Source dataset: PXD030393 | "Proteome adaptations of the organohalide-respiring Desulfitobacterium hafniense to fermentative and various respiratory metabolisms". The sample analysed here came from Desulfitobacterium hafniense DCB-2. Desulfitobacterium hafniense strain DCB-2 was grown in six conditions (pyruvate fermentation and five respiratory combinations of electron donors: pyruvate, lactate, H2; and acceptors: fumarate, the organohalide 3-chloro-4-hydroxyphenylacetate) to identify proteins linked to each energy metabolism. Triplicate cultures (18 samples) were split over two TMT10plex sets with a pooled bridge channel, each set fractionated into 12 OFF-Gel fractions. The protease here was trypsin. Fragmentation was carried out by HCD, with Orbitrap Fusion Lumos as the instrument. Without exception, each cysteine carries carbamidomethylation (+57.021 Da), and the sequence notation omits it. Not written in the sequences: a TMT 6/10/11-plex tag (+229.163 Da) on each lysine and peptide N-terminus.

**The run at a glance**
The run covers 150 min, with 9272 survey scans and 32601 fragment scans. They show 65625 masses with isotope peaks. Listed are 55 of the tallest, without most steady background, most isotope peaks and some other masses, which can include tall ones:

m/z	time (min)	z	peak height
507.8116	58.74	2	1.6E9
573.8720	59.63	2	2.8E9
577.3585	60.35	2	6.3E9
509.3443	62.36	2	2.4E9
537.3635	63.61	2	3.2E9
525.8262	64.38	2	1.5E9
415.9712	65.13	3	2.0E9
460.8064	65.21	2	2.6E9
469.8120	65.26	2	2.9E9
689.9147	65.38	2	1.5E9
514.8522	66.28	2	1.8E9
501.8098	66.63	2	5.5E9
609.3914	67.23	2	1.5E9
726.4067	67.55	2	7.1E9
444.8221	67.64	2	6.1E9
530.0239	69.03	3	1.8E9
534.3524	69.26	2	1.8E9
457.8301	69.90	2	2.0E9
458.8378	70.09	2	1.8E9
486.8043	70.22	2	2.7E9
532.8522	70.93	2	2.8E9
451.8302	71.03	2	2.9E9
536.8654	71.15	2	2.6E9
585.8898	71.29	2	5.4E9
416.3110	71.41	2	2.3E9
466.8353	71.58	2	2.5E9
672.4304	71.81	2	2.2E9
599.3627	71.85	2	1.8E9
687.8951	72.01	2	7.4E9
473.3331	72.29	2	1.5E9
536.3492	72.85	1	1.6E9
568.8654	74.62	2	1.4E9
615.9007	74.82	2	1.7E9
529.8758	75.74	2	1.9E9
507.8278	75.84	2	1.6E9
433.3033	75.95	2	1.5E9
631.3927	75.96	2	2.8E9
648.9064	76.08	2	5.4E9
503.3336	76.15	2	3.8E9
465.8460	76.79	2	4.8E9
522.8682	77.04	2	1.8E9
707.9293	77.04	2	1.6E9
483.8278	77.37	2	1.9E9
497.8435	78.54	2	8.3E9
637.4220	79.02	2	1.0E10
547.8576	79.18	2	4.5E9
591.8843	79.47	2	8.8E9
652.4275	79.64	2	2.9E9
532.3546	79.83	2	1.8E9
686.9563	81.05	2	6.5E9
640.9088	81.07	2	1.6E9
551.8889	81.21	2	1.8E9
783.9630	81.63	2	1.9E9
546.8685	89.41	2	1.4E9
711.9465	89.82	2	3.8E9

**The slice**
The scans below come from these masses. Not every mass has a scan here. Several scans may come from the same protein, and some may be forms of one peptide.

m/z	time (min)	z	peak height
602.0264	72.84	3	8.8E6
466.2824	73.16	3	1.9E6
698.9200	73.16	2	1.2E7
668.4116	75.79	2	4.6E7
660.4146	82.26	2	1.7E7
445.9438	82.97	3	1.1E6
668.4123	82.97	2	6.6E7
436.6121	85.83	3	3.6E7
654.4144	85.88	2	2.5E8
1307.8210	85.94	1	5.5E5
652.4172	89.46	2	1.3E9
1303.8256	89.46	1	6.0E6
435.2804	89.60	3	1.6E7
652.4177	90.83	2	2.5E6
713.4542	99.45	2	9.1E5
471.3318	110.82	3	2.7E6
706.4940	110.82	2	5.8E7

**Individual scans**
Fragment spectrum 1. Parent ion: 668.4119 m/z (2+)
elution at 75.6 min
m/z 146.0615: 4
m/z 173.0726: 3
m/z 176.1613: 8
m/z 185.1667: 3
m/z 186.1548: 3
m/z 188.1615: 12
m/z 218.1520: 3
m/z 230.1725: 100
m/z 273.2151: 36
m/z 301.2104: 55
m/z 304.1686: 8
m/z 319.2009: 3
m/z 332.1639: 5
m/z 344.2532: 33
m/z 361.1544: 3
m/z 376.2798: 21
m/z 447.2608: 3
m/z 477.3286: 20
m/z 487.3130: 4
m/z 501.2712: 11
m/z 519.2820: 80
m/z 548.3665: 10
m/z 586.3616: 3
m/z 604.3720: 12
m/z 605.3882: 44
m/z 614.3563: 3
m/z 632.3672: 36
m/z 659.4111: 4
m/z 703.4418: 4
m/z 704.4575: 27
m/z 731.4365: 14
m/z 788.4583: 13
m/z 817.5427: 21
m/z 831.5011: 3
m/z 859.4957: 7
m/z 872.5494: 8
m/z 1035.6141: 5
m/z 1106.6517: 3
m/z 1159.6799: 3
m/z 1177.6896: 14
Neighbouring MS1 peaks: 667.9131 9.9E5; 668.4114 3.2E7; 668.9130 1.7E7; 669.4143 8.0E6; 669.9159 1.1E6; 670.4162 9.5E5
Interpreted peaks: 376.2798: y(1) +K, 477.3286: y(2) +T, 548.3665: y(3) +A, 605.3882: y(4) +G, 704.4575: y(5) +V, 817.5427: y(6) +L, 1035.6141: y(7) +W[Dioxidation], 301.2104: b(1) +A, 519.2820: b(2) +W[Dioxidation], 632.3672: b(3) +L, 731.4365: b(4) +V, 788.4583: b(5) +G, 859.4957: b(6) +A, 501.2712: b(2)-H2O, 614.3563: b(3)-H2O, 273.2151: a(1), 604.3720: a(3), 703.4418: a(4), 831.5011: a(6), 659.4111: precursor-H2O²⁺, 304.1686: internal-W[Dioxidation]L-CO, 332.1639: internal-W[Dioxidation]L, 230.1725: tag ion
Candidate: AW[Dioxidation]LVGATK 0.90

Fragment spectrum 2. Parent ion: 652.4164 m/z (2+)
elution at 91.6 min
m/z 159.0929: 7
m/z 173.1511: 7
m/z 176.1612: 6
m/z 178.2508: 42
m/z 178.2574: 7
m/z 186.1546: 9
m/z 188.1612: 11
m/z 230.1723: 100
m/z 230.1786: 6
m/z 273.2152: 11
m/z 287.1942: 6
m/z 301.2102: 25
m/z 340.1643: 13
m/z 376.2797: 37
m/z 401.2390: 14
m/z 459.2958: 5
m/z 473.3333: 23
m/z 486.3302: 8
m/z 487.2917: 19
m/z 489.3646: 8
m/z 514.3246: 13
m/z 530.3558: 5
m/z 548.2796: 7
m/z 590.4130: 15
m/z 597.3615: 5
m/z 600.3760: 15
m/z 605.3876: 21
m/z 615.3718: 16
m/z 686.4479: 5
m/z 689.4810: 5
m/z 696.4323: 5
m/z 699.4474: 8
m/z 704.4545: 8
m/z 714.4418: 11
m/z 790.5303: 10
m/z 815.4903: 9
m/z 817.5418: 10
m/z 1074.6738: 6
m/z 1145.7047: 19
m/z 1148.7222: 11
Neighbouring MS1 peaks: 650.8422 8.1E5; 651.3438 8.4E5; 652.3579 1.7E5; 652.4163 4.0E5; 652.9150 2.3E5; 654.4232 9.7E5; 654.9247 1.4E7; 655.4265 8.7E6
Against scan 1, this peptide measures about 31.99 Da lighter. Shared peaks include that scan's b(1), y(1), y(4), y(5) and y(6). Moved by the same mass: scan 1's b(2) to 487.2917, b(3) to 600.3760, b(4) to 699.4474.
Interpreted peaks: 376.2797: y(1) +K, 605.3876: y(4) +GAT, 704.4545: y(5) +V, 817.5418: y(6) +L, 301.2102: b(1) +A, 487.2917: b(2) +W, 600.3760: b(3) +L, 699.4474: b(4) +V, 530.3558: y(3)-H2O, 686.4479: y(5)-H2O, 273.2152: a(1), 459.2958: a(2), 159.0929: immonium W, 230.1723: tag ion
Candidate: AWLVGATK 0.99

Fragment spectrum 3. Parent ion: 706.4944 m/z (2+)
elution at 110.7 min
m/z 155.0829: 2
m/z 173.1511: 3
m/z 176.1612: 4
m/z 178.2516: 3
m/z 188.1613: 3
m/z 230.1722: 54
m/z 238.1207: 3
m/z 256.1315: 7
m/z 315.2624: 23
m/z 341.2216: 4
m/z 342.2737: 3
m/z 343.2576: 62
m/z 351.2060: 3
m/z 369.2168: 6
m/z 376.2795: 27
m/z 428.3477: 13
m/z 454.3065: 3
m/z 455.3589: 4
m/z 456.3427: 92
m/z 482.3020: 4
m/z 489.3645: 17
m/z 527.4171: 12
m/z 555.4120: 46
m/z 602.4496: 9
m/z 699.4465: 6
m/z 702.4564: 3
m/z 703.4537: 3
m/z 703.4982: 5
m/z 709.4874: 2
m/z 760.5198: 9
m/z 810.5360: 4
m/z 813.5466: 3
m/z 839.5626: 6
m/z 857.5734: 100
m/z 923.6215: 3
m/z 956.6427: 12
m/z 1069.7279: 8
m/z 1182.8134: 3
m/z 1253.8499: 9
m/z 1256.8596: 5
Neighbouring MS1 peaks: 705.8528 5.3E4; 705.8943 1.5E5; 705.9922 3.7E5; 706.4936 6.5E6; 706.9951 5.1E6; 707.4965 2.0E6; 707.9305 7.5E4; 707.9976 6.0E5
Interpreted peaks: 376.2795: y(1) +K, 489.3645: y(2) +L, 602.4496: y(3) +L, 703.4982: y(4) +T, 760.5198: y(5) +G, 857.5734: y(6) +P, 956.6427: y(7) +V, 1069.7279: y(8) +L, 343.2576: b(1) +L, 456.3427: b(2) +L, 555.4120: b(3) +V, 709.4874: b(5) +PG, 810.5360: b(6) +T, 923.6215: b(7) +L, 839.5626: y(6)-H2O, 315.2624: a(1), 428.3477: a(2), 527.4171: a(3), 155.0829: internal-PG, 238.1207: internal-PGT-H2O, 256.1315: internal-PGT, 369.2168: internal-PGTL, 482.3020: internal-PGTLL, 230.1722: tag ion
Candidate: LLVPGTLLK 0.99

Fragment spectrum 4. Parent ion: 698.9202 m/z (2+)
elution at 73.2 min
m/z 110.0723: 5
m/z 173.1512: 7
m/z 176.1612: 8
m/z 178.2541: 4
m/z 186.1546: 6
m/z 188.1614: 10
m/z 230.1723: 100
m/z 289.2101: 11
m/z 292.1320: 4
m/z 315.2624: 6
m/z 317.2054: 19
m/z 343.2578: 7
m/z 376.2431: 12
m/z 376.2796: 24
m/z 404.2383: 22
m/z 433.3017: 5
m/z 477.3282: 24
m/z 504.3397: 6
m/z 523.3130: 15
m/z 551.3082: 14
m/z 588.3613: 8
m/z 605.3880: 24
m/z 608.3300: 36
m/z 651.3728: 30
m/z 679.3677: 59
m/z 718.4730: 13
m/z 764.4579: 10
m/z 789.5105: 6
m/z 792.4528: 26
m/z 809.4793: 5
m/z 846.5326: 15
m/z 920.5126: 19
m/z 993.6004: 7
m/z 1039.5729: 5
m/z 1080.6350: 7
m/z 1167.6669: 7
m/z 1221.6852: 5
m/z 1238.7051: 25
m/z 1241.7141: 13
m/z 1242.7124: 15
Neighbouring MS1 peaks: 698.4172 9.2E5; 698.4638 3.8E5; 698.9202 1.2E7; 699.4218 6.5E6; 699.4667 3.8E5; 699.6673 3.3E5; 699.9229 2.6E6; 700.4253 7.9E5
Interpreted peaks: 376.2796: y(1) +K, 477.3282: y(2) +T, 605.3880: y(3) +Q, 718.4730: y(4) +I, 789.5105: y(5) +A, 846.5326: y(6) +G, 993.6004: y(7) +F, 1080.6350: y(8) +S, 317.2054: b(1) +S, 404.2383: b(2) +S, 551.3082: b(3) +F, 608.3300: b(4) +G, 679.3677: b(5) +A, 792.4528: b(6) +I, 920.5126: b(7) +Q, 588.3613: y(3)-NH3, 289.2101: a(1), 376.2431: a(2), 523.3130: a(3), 651.3728: a(5), 764.4579: a(6), 292.1320: internal-SFG, 230.1723: tag ion
Candidate: SSFGAIQTK 0.99

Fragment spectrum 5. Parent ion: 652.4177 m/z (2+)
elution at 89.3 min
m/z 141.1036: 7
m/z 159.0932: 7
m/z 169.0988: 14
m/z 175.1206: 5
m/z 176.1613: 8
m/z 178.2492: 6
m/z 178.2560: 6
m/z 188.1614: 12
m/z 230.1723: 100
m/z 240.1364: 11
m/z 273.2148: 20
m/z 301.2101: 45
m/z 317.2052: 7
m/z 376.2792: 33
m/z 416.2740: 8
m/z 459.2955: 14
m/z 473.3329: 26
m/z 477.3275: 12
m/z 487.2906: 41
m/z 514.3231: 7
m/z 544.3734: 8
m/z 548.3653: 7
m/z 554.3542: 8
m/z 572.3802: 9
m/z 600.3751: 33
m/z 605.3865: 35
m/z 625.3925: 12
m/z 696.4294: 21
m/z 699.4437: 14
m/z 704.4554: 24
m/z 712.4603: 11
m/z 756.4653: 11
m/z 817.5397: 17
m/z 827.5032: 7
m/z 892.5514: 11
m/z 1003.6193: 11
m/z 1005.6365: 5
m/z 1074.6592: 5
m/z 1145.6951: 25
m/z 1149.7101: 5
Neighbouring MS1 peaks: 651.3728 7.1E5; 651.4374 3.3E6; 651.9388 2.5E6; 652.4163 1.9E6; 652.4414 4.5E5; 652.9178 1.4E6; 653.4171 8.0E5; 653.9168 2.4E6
Same precursor as scan 2, but 2 min earlier. The peaks in common include that scan's b(1), b(2), b(3), b(4), y(1), y(4), y(5) and y(6).
Interpreted peaks: 376.2792: y(1) +K, 477.3275: y(2) +T, 548.3653: y(3) +A, 605.3865: y(4) +G, 704.4554: y(5) +V, 817.5397: y(6) +L, 1003.6193: y(7) +W, 301.2101: b(1) +A, 487.2906: b(2) +W, 600.3751: b(3) +L, 699.4437: b(4) +V, 756.4653: b(5) +G, 827.5032: b(6) +A, 273.2148: a(1), 459.2955: a(2), 572.3802: a(3), 159.0932: immonium W, 230.1723: tag ion
Candidate: AWLVGATK 0.99

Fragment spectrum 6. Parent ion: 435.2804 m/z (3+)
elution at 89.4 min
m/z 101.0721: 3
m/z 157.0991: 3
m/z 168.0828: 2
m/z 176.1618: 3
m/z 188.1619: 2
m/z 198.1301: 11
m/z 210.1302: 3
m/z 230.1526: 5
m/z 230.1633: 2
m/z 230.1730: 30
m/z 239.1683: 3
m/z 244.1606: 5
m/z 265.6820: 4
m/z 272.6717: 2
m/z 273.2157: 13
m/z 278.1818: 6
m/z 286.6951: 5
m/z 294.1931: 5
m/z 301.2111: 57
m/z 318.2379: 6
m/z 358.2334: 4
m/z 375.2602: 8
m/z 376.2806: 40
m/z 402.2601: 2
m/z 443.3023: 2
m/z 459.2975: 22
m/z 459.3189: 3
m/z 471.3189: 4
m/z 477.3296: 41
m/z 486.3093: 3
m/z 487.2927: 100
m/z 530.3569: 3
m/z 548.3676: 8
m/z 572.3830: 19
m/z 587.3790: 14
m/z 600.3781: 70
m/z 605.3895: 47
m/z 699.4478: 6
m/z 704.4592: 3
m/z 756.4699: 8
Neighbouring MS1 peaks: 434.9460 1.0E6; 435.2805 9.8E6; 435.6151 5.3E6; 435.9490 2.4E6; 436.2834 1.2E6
Same neutral mass as scan 2, in a different charge state, but 2 min earlier. The peaks in common include that scan's b(1), b(2), b(3), b(4), y(1), y(4) and y(5).
Interpreted peaks: 376.2806: y(1) +K, 477.3296: y(2) +T, 239.1683: y(2)²⁺, 548.3676: y(3) +A, 605.3895: y(4) +G, 704.4592: y(5) +V, 301.2111: b(1) +A, 487.2927: b(2) +W, 600.3781: b(3) +L, 699.4478: b(4) +V, 756.4699: b(5) +G, 459.3189: y(2)-H2O, 230.1633: y(2)-H2O²⁺, 530.3569: y(3)-H2O, 265.6820: y(3)-H2O²⁺, 587.3790: y(4)-H2O, 294.1931: y(4)-H2O²⁺, 273.2157: a(1), 459.2975: a(2), 572.3830: a(3), 157.0991: internal-VG, 230.1730: tag ion
Candidate: AWLVGATK 0.99

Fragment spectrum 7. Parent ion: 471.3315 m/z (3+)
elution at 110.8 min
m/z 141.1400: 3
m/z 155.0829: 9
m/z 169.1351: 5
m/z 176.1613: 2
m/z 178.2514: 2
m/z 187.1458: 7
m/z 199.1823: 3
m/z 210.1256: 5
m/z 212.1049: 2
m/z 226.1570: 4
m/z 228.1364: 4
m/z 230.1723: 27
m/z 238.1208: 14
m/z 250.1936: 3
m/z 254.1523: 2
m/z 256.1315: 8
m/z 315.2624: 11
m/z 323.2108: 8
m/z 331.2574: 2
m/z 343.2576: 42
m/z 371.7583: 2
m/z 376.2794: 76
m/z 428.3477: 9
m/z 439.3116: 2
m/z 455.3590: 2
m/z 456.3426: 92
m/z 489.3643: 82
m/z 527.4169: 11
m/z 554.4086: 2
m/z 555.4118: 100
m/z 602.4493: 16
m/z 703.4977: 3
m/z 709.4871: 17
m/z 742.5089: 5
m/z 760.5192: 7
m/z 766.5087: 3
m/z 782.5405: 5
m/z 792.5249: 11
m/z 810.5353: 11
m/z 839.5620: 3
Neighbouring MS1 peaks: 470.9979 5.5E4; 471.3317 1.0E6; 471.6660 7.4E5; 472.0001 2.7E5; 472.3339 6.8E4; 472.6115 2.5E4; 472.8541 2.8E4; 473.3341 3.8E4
The same neutral mass as scan 3, at another charge and at about the same time. The peaks in common include scan 3's b(3), b(5), b(6), y(1), y(2), y(3), y(4) and y(5).
Interpreted peaks: 376.2794: y(1) +K, 489.3643: y(2) +L, 602.4493: y(3) +L, 703.4977: y(4) +T, 760.5192: y(5) +G, 343.2576: b(1) +L, 456.3426: b(2) +L, 555.4118: b(3) +V, 709.4871: b(5) +PG, 810.5353: b(6) +T, 742.5089: y(5)-H2O, 371.7583: y(5)-H2O²⁺, 839.5620: y(6)-H2O, 792.5249: b(6)-H2O, 315.2624: a(1), 428.3477: a(2), 527.4169: a(3), 782.5405: a(6), 155.0829: internal-PG, 238.1208: internal-PGT-H2O, 254.1523: internal-VPG, 256.1315: internal-PGT, 230.1723: tag ion
Candidate: LLVPGTLLK 0.99

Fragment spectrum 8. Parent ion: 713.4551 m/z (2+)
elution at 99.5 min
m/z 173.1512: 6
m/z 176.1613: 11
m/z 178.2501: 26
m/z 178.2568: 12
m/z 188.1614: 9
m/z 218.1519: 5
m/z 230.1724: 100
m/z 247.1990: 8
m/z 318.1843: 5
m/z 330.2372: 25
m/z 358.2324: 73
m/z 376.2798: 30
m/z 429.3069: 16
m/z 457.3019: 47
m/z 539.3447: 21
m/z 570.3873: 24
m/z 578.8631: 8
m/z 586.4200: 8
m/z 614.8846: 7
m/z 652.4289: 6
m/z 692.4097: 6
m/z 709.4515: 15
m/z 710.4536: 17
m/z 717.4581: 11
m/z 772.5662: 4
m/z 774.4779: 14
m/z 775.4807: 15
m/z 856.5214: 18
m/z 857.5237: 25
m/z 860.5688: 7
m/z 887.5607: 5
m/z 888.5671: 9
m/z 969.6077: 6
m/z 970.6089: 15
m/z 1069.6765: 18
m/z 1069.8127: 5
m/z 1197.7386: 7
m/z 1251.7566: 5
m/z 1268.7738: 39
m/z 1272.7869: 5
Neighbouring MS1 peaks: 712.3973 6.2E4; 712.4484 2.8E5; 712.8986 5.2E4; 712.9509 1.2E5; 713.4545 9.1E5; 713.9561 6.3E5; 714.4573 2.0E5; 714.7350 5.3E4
Interpreted peaks: 376.2798: y(1) +K, 539.3447: y(2) +Y, 652.4289: y(3) +I, 709.4515: y(4) +G, 856.5214: y(5) +F, 969.6077: y(6) +I, 358.2324: b(1) +Q, 457.3019: b(2) +V, 570.3873: b(3) +I, 717.4581: b(4) +F, 774.4779: b(5) +G, 887.5607: b(6) +I, 330.2372: a(1), 429.3069: a(2), 318.1843: internal-IFG, 230.1724: tag ion
Candidate: QVIFGIYK 0.99

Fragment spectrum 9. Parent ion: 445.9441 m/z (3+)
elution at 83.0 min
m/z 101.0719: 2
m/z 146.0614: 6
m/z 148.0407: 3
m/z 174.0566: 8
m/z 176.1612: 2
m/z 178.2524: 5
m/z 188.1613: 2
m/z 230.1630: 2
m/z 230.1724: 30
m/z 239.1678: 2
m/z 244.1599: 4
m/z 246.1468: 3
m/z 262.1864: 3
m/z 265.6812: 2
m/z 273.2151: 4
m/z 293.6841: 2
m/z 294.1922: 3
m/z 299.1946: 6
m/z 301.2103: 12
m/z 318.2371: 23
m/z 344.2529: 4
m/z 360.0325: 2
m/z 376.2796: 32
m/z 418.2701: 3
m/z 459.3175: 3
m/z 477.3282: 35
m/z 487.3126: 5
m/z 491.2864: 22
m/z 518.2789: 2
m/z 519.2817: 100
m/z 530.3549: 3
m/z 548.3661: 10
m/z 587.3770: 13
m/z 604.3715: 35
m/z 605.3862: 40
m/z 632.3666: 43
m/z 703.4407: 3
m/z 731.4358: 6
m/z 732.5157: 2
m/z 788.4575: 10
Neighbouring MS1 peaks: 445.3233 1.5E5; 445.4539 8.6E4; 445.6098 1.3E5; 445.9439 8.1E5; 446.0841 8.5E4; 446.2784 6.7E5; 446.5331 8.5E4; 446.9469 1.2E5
The same neutral mass as scan 1, at another charge, but 7 min later. The peaks in common include scan 1's b(2), b(3), b(4), b(5), y(1), y(2), y(3) and y(4).
Interpreted peaks: 376.2796: y(1) +K, 477.3282: y(2) +T, 239.1678: y(2)²⁺, 548.3661: y(3) +A, 605.3862: y(4) +G, 301.2103: b(1) +A, 519.2817: b(2) +W[Dioxidation], 632.3666: b(3) +L, 731.4358: b(4) +V, 788.4575: b(5) +G, 459.3175: y(2)-H2O, 230.1630: y(2)-H2O²⁺, 530.3549: y(3)-H2O, 265.6812: y(3)-H2O²⁺, 587.3770: y(4)-H2O, 294.1922: y(4)-H2O²⁺, 273.2151: a(1), 491.2864: a(2), 604.3715: a(3), 703.4407: a(4), 230.1724: tag ion
Candidate: AW[Dioxidation]LVGATK 0.90

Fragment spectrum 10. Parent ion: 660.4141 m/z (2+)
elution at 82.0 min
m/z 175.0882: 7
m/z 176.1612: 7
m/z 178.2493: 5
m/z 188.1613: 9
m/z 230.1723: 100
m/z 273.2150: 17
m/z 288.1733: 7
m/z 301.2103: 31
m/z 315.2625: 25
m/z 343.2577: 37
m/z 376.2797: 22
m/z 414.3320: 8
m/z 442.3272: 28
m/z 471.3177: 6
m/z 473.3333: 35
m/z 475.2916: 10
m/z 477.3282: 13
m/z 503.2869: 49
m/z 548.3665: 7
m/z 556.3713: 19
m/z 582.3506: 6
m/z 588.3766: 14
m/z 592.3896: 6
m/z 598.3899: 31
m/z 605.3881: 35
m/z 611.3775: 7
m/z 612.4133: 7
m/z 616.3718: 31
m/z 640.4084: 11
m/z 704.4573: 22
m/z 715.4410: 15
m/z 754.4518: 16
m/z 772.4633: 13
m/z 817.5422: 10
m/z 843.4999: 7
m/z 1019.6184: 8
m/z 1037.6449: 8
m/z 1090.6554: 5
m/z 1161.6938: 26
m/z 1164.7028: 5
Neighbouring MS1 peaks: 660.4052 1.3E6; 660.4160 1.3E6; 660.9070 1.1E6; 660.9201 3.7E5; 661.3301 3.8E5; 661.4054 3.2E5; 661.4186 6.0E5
Against scan 5, the neutral mass is about 15.99 Da heavier. Shared peaks include scan 5's b(1), y(1), y(2), y(3), y(4), y(5) and y(6). Moved by the same mass: scan 5's b(2) to 503.2869, b(3) to 616.3718, b(4) to 715.4410, b(5) to 772.4633, b(6) to 843.4999.
Interpreted peaks: 376.2797: y(1) +K, 477.3282: y(2) +T, 548.3665: y(3) +A, 605.3881: y(4) +G, 704.4573: y(5) +V, 817.5422: y(6) +L, 1019.6184: y(7) +W[Oxidation], 301.2103: b(1) +A, 503.2869: b(2) +W[Oxidation], 616.3718: b(3) +L, 715.4410: b(4) +V, 772.4633: b(5) +G, 843.4999: b(6) +A, 754.4518: b(5)-H2O, 273.2150: a(1), 475.2916: a(2), 588.3766: a(3), 230.1723: tag ion
Candidate: AW[Oxidation]LVGATK 0.90

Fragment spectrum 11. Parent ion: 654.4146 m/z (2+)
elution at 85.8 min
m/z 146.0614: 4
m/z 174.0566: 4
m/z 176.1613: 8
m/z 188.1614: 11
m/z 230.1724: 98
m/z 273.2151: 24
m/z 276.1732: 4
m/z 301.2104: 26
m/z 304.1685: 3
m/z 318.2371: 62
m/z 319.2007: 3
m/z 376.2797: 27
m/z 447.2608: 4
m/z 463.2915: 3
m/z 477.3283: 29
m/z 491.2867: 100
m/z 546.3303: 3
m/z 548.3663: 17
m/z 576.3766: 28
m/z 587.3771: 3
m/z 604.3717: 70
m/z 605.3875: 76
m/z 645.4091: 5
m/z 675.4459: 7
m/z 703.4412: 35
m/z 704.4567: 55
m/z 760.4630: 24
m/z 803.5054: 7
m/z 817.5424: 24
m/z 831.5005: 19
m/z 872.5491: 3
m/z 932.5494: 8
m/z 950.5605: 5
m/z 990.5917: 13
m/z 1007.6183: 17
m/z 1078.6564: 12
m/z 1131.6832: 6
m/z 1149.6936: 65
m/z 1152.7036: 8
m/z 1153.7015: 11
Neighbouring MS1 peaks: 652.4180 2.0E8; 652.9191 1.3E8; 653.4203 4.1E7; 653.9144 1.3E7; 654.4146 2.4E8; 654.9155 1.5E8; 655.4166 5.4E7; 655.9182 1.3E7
Compared with scan 5, the neutral mass is about 3.99 Da heavier. The peaks in common include scan 5's b(1), y(1), y(2), y(3), y(4), y(5) and y(6). Shifted by that mass: that scan's b(2) to 491.2867, b(3) to 604.3717, b(4) to 703.4412, b(5) to 760.4630, b(6) to 831.5005.
Interpreted peaks: 376.2797: y(1) +K, 477.3283: y(2) +T, 548.3663: y(3) +A, 605.3875: y(4) +G, 704.4567: y(5) +V, 817.5424: y(6) +L, 1007.6183: y(7) +W[Trp->Kynurenin], 301.2104: b(1) +A, 491.2867: b(2) +W[Trp->Kynurenin], 604.3717: b(3) +L, 703.4412: b(4) +V, 760.4630: b(5) +G, 831.5005: b(6) +A, 932.5494: b(7) +T, 587.3771: y(4)-H2O, 990.5917: y(7)-NH3, 273.2151: a(1), 463.2915: a(2), 576.3766: a(3), 675.4459: a(4), 803.5054: a(6), 645.4091: precursor-H2O²⁺, 276.1732: internal-W[Trp->Kynurenin]L-CO, 304.1685: internal-W[Trp->Kynurenin]L, 230.1724: tag ion
Candidate: AW[Trp->Kynurenin]LVGATK 0.90

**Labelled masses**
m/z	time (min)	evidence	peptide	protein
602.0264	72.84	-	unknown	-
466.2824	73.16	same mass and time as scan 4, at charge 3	SSFGAIQTK	Acyl-CoA dehydrogenase domain protein (B8FWN3)
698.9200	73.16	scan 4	SSFGAIQTK	Acyl-CoA dehydrogenase domain protein (B8FWN3)
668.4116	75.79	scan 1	AW[Dioxidation]LVGATK	Pyridoxamine 5'-phosphate oxidase-related FMN-binding (B8FXX7)
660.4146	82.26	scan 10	AW[Oxidation]LVGATK	Pyridoxamine 5'-phosphate oxidase-related FMN-binding (B8FXX7)
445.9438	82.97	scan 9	AW[Dioxidation]LVGATK	Pyridoxamine 5'-phosphate oxidase-related FMN-binding (B8FXX7)
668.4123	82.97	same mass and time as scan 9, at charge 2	AW[Dioxidation]LVGATK	Pyridoxamine 5'-phosphate oxidase-related FMN-binding (B8FXX7)
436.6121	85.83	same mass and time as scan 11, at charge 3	AW[Trp->Kynurenin]LVGATK	Pyridoxamine 5'-phosphate oxidase-related FMN-binding (B8FXX7)
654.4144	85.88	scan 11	AW[Trp->Kynurenin]LVGATK	Pyridoxamine 5'-phosphate oxidase-related FMN-binding (B8FXX7)
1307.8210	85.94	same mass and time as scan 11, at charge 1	AW[Trp->Kynurenin]LVGATK	Pyridoxamine 5'-phosphate oxidase-related FMN-binding (B8FXX7)
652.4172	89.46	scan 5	AWLVGATK	Pyridoxamine 5'-phosphate oxidase-related FMN-binding (B8FXX7)
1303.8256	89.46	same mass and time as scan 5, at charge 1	AWLVGATK	Pyridoxamine 5'-phosphate oxidase-related FMN-binding (B8FXX7)
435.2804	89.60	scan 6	AWLVGATK	Pyridoxamine 5'-phosphate oxidase-related FMN-binding (B8FXX7)
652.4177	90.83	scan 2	AWLVGATK	Pyridoxamine 5'-phosphate oxidase-related FMN-binding (B8FXX7)
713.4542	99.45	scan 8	QVIFGIYK	Pyridoxamine 5'-phosphate oxidase-related FMN-binding (B8FXX7)
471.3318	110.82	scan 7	LLVPGTLLK	Acyl-CoA dehydrogenase domain protein (B8FWN3)
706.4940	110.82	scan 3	LLVPGTLLK	Acyl-CoA dehydrogenase domain protein (B8FWN3)

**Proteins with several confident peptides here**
- Scans 1, 2, 5, 6, 8, 9, 10 and 11: 2 peptides of Pyridoxamine 5'-phosphate oxidase-related FMN-binding (Dhaf_0013, B8FXX7). These scans cover residues 42-49 and 63-70 of its 101 residues.
- Scans 3, 4 and 7: 2 peptides of Acyl-CoA dehydrogenase domain protein (Dhaf_4530, B8FWN3). These scans cover residues 296-304 and 409-417 of its 591 residues.